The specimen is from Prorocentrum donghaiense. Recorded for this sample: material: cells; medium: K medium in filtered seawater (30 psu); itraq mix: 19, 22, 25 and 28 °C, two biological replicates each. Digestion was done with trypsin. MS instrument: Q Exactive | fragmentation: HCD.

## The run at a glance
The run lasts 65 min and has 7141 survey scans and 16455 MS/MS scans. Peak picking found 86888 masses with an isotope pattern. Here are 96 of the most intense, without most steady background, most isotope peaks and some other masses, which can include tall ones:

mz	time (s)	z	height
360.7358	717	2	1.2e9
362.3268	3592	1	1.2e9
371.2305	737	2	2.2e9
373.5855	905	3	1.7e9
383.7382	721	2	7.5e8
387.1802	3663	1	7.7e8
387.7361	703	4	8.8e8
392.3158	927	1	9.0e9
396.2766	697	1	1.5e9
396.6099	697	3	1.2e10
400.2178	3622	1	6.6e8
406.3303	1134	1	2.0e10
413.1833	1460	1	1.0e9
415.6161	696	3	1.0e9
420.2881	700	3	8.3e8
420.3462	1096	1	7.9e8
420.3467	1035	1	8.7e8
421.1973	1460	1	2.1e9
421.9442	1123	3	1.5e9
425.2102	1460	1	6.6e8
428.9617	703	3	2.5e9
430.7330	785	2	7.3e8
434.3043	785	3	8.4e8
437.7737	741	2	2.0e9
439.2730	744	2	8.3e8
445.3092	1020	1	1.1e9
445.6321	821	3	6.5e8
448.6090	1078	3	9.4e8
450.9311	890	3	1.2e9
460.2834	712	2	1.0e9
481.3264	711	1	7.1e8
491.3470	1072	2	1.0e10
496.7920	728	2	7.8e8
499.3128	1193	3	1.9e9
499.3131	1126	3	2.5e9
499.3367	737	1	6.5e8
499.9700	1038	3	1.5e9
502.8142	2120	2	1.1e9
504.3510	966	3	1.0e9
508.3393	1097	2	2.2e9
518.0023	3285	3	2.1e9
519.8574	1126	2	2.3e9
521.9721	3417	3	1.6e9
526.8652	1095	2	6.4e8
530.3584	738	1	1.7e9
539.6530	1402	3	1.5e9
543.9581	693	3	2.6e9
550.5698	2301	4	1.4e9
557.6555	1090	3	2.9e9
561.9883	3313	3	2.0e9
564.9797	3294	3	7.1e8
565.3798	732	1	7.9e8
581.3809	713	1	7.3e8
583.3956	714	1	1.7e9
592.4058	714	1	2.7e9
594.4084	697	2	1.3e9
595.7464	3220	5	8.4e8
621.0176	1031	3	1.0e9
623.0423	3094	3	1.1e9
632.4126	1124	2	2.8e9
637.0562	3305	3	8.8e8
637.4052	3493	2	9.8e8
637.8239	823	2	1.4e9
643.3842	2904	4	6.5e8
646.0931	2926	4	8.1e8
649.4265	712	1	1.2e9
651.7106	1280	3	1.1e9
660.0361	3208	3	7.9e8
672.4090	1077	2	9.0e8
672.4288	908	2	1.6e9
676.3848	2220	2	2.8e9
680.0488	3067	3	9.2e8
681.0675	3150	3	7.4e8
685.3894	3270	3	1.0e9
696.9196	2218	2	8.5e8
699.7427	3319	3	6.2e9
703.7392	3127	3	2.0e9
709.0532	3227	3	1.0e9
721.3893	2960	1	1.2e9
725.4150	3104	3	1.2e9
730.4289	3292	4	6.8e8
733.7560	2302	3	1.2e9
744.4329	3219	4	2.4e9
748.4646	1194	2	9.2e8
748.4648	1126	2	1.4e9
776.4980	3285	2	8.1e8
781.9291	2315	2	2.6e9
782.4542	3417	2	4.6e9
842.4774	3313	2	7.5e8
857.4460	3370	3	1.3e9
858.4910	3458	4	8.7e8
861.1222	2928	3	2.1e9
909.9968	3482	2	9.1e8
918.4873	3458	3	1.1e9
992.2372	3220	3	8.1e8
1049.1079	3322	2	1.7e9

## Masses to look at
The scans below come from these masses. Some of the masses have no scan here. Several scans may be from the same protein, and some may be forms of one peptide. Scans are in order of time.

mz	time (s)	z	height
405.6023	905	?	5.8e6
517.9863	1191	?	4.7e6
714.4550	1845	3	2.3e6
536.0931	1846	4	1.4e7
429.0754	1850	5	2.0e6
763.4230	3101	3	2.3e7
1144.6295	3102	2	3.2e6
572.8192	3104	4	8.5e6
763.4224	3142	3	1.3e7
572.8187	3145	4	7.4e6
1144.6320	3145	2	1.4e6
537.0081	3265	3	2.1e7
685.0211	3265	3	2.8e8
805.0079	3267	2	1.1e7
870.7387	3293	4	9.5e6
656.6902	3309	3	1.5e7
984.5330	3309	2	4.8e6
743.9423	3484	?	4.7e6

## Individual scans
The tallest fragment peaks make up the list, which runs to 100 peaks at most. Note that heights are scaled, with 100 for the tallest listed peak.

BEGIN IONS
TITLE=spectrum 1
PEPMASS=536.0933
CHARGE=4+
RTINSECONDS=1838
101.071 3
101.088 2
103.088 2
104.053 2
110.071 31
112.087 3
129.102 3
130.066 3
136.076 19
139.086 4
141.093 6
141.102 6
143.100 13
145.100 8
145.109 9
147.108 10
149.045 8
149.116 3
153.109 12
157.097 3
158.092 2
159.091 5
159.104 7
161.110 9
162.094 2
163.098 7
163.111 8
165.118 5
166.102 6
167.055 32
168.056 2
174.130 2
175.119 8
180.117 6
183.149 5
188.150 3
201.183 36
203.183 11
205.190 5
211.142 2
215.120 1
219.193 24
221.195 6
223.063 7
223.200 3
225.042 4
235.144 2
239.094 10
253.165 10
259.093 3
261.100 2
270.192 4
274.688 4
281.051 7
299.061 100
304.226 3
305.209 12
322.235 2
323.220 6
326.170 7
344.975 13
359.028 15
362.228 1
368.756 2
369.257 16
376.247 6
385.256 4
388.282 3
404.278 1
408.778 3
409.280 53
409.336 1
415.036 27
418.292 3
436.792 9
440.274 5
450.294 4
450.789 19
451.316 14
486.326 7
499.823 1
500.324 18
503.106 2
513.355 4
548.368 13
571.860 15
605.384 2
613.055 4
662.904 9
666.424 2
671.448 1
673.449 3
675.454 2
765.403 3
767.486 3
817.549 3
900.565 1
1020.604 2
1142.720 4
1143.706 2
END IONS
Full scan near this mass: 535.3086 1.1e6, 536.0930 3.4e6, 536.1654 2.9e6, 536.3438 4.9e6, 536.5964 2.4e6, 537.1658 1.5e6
Fragment ions:
y1: 451.316
y2: 548.368
y2^2: 274.688
y4: 817.549
y4^2: 409.280
y7: 1142.720
y7^2: 571.860
b1^2: 369.257
b2: 900.565
b2^2: 450.789
b3^2: 500.324
b5^2: 605.384
b6^2: 662.904
PLD internal: 326.170
R-NH3 immonium: 112.087
Y immonium: 136.076
cleaved tag: 305.209
Suggested sequence: [iTRAQ8plex]-K[iTRAQ8plex]YVPLDLRPK[iTRAQ8plex] - confident, 99%

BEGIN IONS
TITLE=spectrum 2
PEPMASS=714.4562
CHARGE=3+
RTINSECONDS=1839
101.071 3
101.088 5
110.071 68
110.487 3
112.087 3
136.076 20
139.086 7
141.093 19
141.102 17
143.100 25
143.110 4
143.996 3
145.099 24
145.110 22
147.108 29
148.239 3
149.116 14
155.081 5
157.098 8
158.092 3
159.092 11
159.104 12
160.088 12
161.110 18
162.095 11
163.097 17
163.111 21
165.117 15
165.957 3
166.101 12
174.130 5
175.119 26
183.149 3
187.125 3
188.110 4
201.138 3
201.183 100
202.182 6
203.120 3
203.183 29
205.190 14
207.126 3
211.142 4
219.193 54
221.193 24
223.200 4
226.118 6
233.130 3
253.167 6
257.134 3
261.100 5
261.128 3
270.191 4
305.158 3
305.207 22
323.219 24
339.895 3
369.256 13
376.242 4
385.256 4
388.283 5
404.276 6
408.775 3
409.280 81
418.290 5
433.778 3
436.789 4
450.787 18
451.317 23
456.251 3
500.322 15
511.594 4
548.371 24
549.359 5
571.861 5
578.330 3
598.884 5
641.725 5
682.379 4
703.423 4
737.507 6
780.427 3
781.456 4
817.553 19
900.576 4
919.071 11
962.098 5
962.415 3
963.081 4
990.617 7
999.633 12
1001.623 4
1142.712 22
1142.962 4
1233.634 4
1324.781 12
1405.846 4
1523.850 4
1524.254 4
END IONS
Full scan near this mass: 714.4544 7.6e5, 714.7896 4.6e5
Same neutral mass as scan 1, in a different charge state and at about the same time. Shared peaks include scan 1's b2^2, b3^2, y1, y2, y4, y4^2, y7 and y7^2.
Fragment ions:
y1: 451.317
y2: 548.371
y4: 817.553
y4^2: 409.280
y7: 1142.712
y7^2: 571.861
b1: 737.507
b1^2: 369.256
b2: 900.576
b2^2: 450.787
b3: 999.633
b3^2: 500.322
b6: 1324.781
R-NH3 immonium: 112.087
Y immonium: 136.076
Suggested sequence: [iTRAQ8plex]-K[iTRAQ8plex]YVPLDLRPK[iTRAQ8plex] - fairly confident, 95%

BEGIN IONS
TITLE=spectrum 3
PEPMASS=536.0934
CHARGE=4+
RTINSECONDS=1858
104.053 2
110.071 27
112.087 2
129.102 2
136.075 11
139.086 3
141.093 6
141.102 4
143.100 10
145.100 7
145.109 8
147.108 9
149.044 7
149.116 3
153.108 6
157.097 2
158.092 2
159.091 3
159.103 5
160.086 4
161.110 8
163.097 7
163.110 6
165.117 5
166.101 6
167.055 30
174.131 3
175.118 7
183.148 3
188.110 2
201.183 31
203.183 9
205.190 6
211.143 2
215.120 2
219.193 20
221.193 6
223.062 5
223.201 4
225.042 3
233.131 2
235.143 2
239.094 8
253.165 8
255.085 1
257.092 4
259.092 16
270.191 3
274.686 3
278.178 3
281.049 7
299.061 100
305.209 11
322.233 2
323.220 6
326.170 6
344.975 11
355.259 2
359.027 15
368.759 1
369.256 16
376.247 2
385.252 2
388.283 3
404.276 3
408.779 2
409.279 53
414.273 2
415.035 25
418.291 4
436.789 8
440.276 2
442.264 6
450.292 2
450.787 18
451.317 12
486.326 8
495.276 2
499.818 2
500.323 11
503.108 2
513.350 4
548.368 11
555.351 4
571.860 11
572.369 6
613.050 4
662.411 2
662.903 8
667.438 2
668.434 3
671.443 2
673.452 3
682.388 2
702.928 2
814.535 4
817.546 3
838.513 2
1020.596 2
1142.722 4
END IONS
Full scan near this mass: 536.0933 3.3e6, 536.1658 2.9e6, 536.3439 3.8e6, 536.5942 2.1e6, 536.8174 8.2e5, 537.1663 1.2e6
The same precursor as scan 1 and at about the same time. Shared peaks include that scan's b6^2, y1, y2, y2^2, y4, y4^2, y7 and y7^2.
Fragment ions:
y1: 451.317
y2: 548.368
y2^2: 274.686
y4: 817.546
y4^2: 409.279
y7: 1142.722
y7^2: 571.860
y9^2: 702.928
b1^2: 369.256
b2^2: 450.787
b3^2: 500.323
b6^2: 662.903
PLD internal: 326.170
R-NH3 immonium: 112.087
Y immonium: 136.075
cleaved tag: 305.209
Suggested sequence: [iTRAQ8plex]-K[iTRAQ8plex]YVPLDLRPK[iTRAQ8plex] - fairly confident, 95%

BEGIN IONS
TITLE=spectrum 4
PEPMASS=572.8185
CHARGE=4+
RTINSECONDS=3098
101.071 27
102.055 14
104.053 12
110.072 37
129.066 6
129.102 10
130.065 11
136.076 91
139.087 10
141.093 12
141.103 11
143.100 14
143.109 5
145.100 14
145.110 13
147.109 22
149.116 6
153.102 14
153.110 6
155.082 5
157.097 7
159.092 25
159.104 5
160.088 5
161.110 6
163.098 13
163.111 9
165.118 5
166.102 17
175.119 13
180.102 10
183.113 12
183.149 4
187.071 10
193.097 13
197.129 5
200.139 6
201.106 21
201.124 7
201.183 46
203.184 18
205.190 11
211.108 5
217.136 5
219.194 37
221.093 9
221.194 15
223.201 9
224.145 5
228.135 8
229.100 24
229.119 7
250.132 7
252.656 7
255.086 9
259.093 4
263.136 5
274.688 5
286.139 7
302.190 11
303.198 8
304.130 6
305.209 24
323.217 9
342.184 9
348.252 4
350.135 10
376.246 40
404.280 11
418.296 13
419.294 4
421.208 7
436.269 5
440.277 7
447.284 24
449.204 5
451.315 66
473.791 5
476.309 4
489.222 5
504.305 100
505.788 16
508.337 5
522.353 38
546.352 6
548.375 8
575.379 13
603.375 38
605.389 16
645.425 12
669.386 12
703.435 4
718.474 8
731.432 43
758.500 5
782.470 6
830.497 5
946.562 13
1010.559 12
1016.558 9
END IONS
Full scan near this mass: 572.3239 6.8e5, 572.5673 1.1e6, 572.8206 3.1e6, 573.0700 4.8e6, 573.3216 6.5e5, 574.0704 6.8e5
Fragment ions:
y1: 451.315
y2: 522.353
y3: 669.386
y4: 782.470
y6: 1010.559
y6^2: 505.788
b1: 376.246
b2: 447.284
b3: 504.305
b4: 603.375
b5: 731.432
b6: 830.497
b8: 1016.558
y3-CH4SO: 605.389
y4-CH4SO: 718.474
y6-CH4SO: 946.562
a1: 348.252
a2: 419.294
a3: 476.309
a4: 575.379
a5: 703.435
AGV internal: 228.135
VEG internal: 286.139
PML internal: 342.184
EGY internal: 350.135
Q immonium: 101.071
E immonium: 102.055
M immonium: 104.053
Y immonium: 136.076
cleaved tag: 305.209
Suggested sequence: [iTRAQ8plex]-AAGVQVEGYVPMLM[Oxidation]AK[iTRAQ8plex] - confident, 99%

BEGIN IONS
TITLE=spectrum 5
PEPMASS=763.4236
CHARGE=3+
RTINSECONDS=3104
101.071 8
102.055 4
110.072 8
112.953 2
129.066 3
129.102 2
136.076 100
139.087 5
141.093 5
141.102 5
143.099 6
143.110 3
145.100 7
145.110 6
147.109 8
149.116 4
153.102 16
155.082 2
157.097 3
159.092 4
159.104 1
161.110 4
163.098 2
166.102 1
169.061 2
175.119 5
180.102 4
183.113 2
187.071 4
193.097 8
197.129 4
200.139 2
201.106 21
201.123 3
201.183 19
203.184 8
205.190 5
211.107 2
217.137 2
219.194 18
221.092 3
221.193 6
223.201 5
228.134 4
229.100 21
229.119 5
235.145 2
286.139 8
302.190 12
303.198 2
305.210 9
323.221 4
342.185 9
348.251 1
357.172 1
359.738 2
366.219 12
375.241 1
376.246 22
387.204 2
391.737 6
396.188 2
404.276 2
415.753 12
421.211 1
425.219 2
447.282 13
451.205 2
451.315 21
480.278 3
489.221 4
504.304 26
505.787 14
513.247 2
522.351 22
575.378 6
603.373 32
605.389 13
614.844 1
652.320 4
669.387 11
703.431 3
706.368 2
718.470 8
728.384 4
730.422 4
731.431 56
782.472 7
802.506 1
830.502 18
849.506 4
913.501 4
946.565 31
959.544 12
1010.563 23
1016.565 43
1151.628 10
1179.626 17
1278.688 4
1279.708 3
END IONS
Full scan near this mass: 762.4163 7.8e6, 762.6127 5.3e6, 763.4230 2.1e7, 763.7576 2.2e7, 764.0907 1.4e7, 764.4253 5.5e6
Same neutral mass as scan 4, at another charge and at about the same time. Recurring here: that scan's b6, b8, y1, y2, y3, y4, y6 and y6^2.
Fragment ions:
y1: 451.315
y2: 522.351
y3: 669.387
y4: 782.472
y4^2: 391.737
y5: 913.501
y6: 1010.563
y6^2: 505.787
b1: 376.246
b2: 447.282
b3: 504.304
b4: 603.373
b5: 731.431
b6: 830.502
b7: 959.544
b8: 1016.565
b9: 1179.626
b10: 1278.688
y3-CH4SO: 605.389
y4-CH4SO: 718.470
y4-CH4SO^2: 359.738
y5-CH4SO: 849.506
y6-CH4SO: 946.565
a1: 348.251
a4: 575.378
a6: 802.506
a9: 1151.628
AG internal: 129.066
GV-CO internal: 129.102
GV internal: 157.097
EG-H2O internal: 169.061
EG internal: 187.071
GY-CO internal: 193.097
VP internal: 197.129
VQ-CO internal: 200.139
PM-CO internal: 201.106
VE-CO internal: 201.123
VE-H2O internal: 211.107
GY internal: 221.092
VQ internal: 228.134
PM internal: 229.100
VE internal: 229.119
VEG internal: 286.139
PML internal: 342.185
QVE internal: 357.172
PMLM[Oxidation] internal: 489.221
Q immonium: 101.071
E immonium: 102.055
Y immonium: 136.076
cleaved tag: 305.210
Suggested sequence: [iTRAQ8plex]-AAGVQVEGYVPMLM[Oxidation]AK[iTRAQ8plex] - confident, 99%

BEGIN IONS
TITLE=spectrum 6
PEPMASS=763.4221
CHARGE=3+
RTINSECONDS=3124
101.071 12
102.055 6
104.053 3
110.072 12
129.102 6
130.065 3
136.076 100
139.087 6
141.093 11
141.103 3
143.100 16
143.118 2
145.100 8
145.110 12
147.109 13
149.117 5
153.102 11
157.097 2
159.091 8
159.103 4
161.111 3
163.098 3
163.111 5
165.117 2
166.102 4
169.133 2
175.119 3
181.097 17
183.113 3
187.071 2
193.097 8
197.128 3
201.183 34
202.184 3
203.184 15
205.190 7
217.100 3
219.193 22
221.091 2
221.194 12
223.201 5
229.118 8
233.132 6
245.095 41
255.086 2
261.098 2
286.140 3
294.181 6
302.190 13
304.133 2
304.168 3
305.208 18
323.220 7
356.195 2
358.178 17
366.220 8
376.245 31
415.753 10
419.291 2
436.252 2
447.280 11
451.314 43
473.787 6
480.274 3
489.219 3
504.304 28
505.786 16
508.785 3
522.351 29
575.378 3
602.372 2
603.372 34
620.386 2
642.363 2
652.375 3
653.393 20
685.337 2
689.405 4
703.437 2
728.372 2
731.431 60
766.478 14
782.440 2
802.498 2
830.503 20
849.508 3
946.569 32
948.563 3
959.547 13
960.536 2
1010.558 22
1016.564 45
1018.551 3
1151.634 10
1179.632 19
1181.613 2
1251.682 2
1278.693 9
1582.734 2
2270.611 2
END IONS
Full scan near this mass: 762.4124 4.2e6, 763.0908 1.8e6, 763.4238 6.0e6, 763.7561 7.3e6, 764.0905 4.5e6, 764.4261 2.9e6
Same neutral mass as scan 4, at another charge and at about the same time. A modification may sit on another residue here, which would move the fragments between the two sites. Shared peaks include that scan's b4, b5, b6, b8, y1, y2, y6 and y6^2.
Fragment ions:
y1: 451.314
y2: 522.351
y3: 653.393
y4: 766.478
y6: 1010.558
y6^2: 505.786
b1: 376.245
b2: 447.280
b3: 504.304
b4: 603.372
b5: 731.431
b6: 830.503
b7: 959.547
b8: 1016.564
b9: 1179.632
b10: 1278.693
y5-CH4SO: 849.508
y6-CH4SO: 946.569
y6-CH4SO^2: 473.787
a2: 419.291
a4: 575.378
a5: 703.437
a9: 1151.634
GV-CO internal: 129.102
GV internal: 157.097
VP-CO internal: 169.133
EG internal: 187.071
GY-CO internal: 193.097
VP internal: 197.128
PM[Oxidation]-CO internal: 217.100
GY internal: 221.091
VE internal: 229.118
PM[Oxidation] internal: 245.095
VEG internal: 286.140
PM[Oxidation]L internal: 358.178
PM[Oxidation]LM internal: 489.219
Q immonium: 101.071
E immonium: 102.055
M immonium: 104.053
Y immonium: 136.076
cleaved tag: 305.208
Suggested sequence: [iTRAQ8plex]-AAGVQVEGYVPM[Oxidation]LMAK[iTRAQ8plex] - confident, 99%

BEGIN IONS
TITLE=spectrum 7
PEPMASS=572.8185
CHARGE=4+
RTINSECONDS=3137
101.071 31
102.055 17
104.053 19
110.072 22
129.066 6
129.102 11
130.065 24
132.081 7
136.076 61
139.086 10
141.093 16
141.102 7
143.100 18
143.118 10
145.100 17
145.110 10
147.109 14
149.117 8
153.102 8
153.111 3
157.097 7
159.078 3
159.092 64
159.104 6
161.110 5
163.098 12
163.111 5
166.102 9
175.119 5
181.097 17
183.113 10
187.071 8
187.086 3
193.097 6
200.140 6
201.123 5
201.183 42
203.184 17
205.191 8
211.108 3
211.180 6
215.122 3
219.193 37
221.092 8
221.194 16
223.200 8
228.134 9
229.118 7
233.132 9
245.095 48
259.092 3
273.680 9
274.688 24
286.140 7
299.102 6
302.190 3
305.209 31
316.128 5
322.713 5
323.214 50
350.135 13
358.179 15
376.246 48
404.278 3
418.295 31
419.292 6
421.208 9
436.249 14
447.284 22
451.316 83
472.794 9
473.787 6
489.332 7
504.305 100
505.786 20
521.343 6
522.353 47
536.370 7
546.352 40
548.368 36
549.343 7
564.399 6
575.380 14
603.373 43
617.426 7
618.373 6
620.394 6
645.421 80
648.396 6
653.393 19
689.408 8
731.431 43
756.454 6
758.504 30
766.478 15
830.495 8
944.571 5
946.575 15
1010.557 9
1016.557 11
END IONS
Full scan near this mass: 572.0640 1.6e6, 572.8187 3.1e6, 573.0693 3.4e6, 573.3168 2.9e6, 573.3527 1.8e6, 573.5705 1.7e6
Same precursor as scan 4. A modification may sit on another residue here, which would move the fragments between the two sites. Recurring here: scan 4's b4, b5, b6, b8, y1, y2, y6 and y6^2.
Fragment ions:
y1: 451.316
y2: 522.353
y3: 653.393
y4: 766.478
y6: 1010.557
y6^2: 505.786
b1: 376.246
b2: 447.284
b3: 504.305
b4: 603.373
b5: 731.431
b6: 830.495
b8: 1016.557
y6-CH4SO^2: 473.787
a2: 419.292
a4: 575.380
AGV internal: 228.134
VEG internal: 286.140
EGY internal: 350.135
PM[Oxidation]L internal: 358.179
Q immonium: 101.071
E immonium: 102.055
M immonium: 104.053
Y immonium: 136.076
cleaved tag: 305.209
Suggested sequence: [iTRAQ8plex]-AAGVQVEGYVPM[Oxidation]LMAK[iTRAQ8plex] - confident, 99%

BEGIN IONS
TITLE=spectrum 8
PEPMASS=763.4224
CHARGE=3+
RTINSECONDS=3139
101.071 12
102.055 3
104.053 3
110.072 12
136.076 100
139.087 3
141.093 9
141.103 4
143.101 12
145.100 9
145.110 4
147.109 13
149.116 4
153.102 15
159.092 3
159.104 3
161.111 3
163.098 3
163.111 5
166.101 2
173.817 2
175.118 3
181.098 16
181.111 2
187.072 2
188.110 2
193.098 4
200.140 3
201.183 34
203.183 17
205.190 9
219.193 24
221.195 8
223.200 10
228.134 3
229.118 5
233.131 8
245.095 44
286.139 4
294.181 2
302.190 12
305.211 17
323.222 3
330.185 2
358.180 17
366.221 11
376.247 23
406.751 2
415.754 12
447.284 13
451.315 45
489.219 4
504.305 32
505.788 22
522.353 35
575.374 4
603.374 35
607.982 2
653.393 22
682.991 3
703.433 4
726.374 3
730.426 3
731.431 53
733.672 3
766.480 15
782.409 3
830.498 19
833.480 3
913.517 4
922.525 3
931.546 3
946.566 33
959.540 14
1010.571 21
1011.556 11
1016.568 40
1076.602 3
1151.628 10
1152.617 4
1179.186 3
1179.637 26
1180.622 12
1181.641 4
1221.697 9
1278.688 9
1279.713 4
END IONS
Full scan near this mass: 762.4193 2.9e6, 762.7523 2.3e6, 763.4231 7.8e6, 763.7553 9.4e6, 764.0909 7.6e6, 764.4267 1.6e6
Same neutral mass as scan 4, in a different charge state. A modification may sit on another residue here, which would move the fragments between the two sites. The peaks in common include scan 4's b4, b5, b6, b8, y1, y2, y6 and y6^2.
Fragment ions:
y1: 451.315
y2: 522.353
y3: 653.393
y4: 766.480
y5: 913.517
y6: 1010.571
y6^2: 505.788
b1: 376.247
b2: 447.284
b3: 504.305
b4: 603.374
b5: 731.431
b6: 830.498
b7: 959.540
b8: 1016.568
b9: 1179.637
b10: 1278.688
y6-CH4SO: 946.566
a5: 703.433
a7: 931.546
a9: 1151.628
EG internal: 187.072
VQ-CO internal: 200.140
VQ internal: 228.134
VE internal: 229.118
PM[Oxidation] internal: 245.095
VEG internal: 286.139
PM[Oxidation]L internal: 358.180
PM[Oxidation]LM internal: 489.219
Q immonium: 101.071
E immonium: 102.055
M immonium: 104.053
Y immonium: 136.076
cleaved tag: 305.211
Suggested sequence: [iTRAQ8plex]-AAGVQVEGYVPM[Oxidation]LMAK[iTRAQ8plex] - confident, 99%

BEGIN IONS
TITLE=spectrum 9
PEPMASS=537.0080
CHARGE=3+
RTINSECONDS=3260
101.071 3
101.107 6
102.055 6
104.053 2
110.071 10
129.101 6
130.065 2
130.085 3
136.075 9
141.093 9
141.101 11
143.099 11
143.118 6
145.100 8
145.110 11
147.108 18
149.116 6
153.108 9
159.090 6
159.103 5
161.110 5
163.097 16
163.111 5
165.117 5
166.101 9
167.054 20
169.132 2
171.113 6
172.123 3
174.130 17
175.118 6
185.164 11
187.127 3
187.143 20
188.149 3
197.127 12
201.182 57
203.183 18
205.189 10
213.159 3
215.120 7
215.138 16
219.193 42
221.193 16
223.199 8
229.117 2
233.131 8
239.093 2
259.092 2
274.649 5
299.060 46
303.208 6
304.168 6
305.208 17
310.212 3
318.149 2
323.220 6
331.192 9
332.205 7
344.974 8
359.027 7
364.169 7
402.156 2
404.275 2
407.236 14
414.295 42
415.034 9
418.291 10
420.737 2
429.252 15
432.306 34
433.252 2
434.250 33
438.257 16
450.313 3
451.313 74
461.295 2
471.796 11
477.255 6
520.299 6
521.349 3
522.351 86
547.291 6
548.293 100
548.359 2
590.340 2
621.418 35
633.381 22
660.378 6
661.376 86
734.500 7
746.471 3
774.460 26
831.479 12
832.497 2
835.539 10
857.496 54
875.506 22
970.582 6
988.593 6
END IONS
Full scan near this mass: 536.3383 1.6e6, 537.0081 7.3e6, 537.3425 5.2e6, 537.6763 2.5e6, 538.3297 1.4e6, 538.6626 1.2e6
Fragment ions:
y1: 451.313
y2: 522.351
y3: 621.418
y4: 734.500
b1: 434.250
b2: 548.293
b3: 661.376
b4: 774.460
b5: 875.506
b6: 988.593
b5-H2O: 857.496
b6-H2O: 970.582
a2: 520.299
a3: 633.381
VA-CO internal: 143.118
VA internal: 171.113
LV-CO internal: 185.164
LT-CO internal: 187.143
LT-H2O internal: 197.127
LV internal: 213.159
LT internal: 215.138
E immonium: 102.055
cleaved tag: 305.208
Suggested sequence: [iTRAQ8plex]-ENLLTLVAK[iTRAQ8plex] - confident, 99%

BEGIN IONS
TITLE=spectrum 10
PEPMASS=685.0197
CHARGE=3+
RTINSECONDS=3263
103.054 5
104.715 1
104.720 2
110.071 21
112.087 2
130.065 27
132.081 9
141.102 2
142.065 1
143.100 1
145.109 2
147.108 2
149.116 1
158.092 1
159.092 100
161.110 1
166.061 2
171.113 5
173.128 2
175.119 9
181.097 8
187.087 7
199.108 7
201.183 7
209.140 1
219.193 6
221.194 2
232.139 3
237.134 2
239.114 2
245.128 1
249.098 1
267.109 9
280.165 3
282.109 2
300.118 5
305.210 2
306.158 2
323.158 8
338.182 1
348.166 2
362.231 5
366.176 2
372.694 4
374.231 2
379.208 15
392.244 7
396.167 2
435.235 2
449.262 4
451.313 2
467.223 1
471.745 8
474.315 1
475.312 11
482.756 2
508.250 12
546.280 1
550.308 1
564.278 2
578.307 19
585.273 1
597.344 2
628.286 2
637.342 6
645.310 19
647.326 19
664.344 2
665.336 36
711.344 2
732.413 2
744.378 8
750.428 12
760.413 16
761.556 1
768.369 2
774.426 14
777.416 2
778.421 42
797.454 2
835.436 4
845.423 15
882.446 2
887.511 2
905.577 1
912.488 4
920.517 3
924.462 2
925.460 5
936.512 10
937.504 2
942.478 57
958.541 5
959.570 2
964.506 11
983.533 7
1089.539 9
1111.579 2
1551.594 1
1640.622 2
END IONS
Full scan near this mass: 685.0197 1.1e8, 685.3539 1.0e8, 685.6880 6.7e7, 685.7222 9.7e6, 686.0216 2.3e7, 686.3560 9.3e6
Fragment ions: -
Suggested sequence: none found

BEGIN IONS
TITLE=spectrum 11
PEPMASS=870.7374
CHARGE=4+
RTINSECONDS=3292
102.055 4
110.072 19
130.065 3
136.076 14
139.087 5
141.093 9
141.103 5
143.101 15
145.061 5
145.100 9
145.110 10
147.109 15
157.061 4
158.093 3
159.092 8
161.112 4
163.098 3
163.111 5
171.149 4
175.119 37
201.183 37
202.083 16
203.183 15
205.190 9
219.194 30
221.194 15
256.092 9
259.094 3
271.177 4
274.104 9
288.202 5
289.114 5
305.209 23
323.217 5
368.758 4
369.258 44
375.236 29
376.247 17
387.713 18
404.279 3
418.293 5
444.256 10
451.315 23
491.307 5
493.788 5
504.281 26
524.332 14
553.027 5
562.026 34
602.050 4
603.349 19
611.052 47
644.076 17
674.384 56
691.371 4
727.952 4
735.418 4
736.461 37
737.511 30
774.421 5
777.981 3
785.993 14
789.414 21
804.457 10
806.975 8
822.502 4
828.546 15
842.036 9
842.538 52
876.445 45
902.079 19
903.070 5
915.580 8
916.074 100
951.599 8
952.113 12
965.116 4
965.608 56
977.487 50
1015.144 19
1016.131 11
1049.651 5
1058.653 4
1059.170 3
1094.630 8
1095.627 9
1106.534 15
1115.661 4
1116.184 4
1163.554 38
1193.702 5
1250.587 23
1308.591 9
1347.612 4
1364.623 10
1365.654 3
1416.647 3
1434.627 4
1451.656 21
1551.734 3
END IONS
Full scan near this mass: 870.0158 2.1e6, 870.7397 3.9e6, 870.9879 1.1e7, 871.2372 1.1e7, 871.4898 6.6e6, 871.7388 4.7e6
Fragment ions:
y1: 175.119
y2: 288.202
y3: 375.236
y4: 504.281
y5: 603.349
y6: 674.384
y7: 789.414
y8: 876.445
y9: 977.487
y10: 1106.534
y11: 1163.554
y12: 1250.587
y13: 1364.623
y14: 1451.656
b1: 737.511
b1^2: 369.258
b8^2: 736.461
b8^3: 491.307
b9^2: 785.993
b9^3: 524.332
b10^2: 842.538
b10^3: 562.026
b11^2: 916.074
b11^3: 611.052
b12^2: 965.608
b12^3: 644.076
b13^2: 1015.144
b14^2: 1058.653
b15^2: 1115.661
y1-NH3: 158.093
y2-NH3: 271.177
y13-NH3: 1347.612
y14-NH3: 1434.627
b8-NH3^2: 727.952
b14-H2O^2: 1049.651
SG internal: 145.061
SN internal: 202.083
SGE-H2O internal: 256.092
SGE internal: 274.104
SNS internal: 289.114
E immonium: 102.055
Suggested sequence: [iTRAQ8plex]-K[iTRAQ8plex]PLVRPGDVLFVVSNSGETSDAVESLR - confident, 99%

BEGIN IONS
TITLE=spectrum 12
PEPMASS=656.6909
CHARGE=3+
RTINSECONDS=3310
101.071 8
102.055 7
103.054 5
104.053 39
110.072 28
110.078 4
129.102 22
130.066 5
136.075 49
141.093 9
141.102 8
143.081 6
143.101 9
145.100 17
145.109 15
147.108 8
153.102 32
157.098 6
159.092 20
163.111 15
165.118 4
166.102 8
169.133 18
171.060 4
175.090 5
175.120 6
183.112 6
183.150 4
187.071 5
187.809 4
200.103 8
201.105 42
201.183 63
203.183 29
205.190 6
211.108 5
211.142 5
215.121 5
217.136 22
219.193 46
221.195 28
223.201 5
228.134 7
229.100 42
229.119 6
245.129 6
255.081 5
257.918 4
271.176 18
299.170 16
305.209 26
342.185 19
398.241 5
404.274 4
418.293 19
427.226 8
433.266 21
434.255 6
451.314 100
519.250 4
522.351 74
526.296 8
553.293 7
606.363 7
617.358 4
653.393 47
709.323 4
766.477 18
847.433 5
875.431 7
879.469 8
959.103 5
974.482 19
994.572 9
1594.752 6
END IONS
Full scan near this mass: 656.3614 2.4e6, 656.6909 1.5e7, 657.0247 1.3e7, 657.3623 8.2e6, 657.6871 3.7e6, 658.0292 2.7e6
Against scan 6, this peptide measures about 320.19 Da lighter. The peaks in common include scan 6's y1, y2, y3 and y4.
Fragment ions:
y1: 451.314
y2: 522.351
y3: 653.393
y4: 766.477
y6: 994.572
b2: 143.081
b3: 200.103
b4: 299.170
b5: 427.226
b6: 526.296
b9: 875.431
b10: 974.482
a4: 271.176
AGV internal: 228.134
PML internal: 342.185
Q immonium: 101.071
E immonium: 102.055
M immonium: 104.053
Y immonium: 136.075
cleaved tag: 305.209
Suggested sequence: AAGVQVEGYVPMLMAK[iTRAQ8plex] - confident, 99%

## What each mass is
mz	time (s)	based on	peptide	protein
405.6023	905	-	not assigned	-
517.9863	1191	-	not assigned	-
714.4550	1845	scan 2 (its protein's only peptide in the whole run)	[iTRAQ8plex]-K[iTRAQ8plex]YVPLDLRPK[iTRAQ8plex]	60S ribosomal protein L35 (A0ABN9SR29) (rests on one peptide)
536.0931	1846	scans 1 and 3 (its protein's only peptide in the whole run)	[iTRAQ8plex]-K[iTRAQ8plex]YVPLDLRPK[iTRAQ8plex]	60S ribosomal protein L35 (A0ABN9SR29) (rests on one peptide)
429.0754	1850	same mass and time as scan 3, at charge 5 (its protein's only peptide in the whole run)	[iTRAQ8plex]-K[iTRAQ8plex]YVPLDLRPK[iTRAQ8plex]	60S ribosomal protein L35 (A0ABN9SR29) (rests on one peptide)
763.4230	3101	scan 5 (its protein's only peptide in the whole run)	[iTRAQ8plex]-AAGVQVEGYVPMLM[Oxidation]AK[iTRAQ8plex]	Uncharacterized protein (A0ABN9R0V3) (rests on one peptide)
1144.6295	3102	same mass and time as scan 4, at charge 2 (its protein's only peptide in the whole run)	[iTRAQ8plex]-AAGVQVEGYVPMLM[Oxidation]AK[iTRAQ8plex]	Uncharacterized protein (A0ABN9R0V3) (rests on one peptide)
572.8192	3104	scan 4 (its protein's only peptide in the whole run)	[iTRAQ8plex]-AAGVQVEGYVPMLM[Oxidation]AK[iTRAQ8plex]	Uncharacterized protein (A0ABN9R0V3) (rests on one peptide)
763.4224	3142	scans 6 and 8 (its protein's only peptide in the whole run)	[iTRAQ8plex]-AAGVQVEGYVPM[Oxidation]LMAK[iTRAQ8plex]	Uncharacterized protein (A0ABN9R0V3) (rests on one peptide)
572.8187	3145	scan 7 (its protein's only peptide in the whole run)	[iTRAQ8plex]-AAGVQVEGYVPM[Oxidation]LMAK[iTRAQ8plex]	Uncharacterized protein (A0ABN9R0V3) (rests on one peptide)
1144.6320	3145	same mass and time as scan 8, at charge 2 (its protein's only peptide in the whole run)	[iTRAQ8plex]-AAGVQVEGYVPM[Oxidation]LMAK[iTRAQ8plex]	Uncharacterized protein (A0ABN9R0V3) (rests on one peptide)
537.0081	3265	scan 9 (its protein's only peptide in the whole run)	[iTRAQ8plex]-ENLLTLVAK[iTRAQ8plex]	Flavodoxin-like domain-containing protein (A0ABN9S7V0) (rests on one peptide)
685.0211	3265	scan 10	not assigned	-
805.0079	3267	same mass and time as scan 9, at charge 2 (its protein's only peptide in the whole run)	[iTRAQ8plex]-ENLLTLVAK[iTRAQ8plex]	Flavodoxin-like domain-containing protein (A0ABN9S7V0) (rests on one peptide)
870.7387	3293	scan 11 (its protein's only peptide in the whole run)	[iTRAQ8plex]-K[iTRAQ8plex]PLVRPGDVLFVVSNSGETSDAVESLR	SIS domain-containing protein (A0ABN9QJ99) (rests on one peptide)
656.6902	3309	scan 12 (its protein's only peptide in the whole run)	AAGVQVEGYVPMLMAK[iTRAQ8plex]	Uncharacterized protein (A0ABN9R0V3) (rests on one peptide)
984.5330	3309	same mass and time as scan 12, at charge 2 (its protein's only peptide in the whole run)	AAGVQVEGYVPMLMAK[iTRAQ8plex]	Uncharacterized protein (A0ABN9R0V3) (rests on one peptide)
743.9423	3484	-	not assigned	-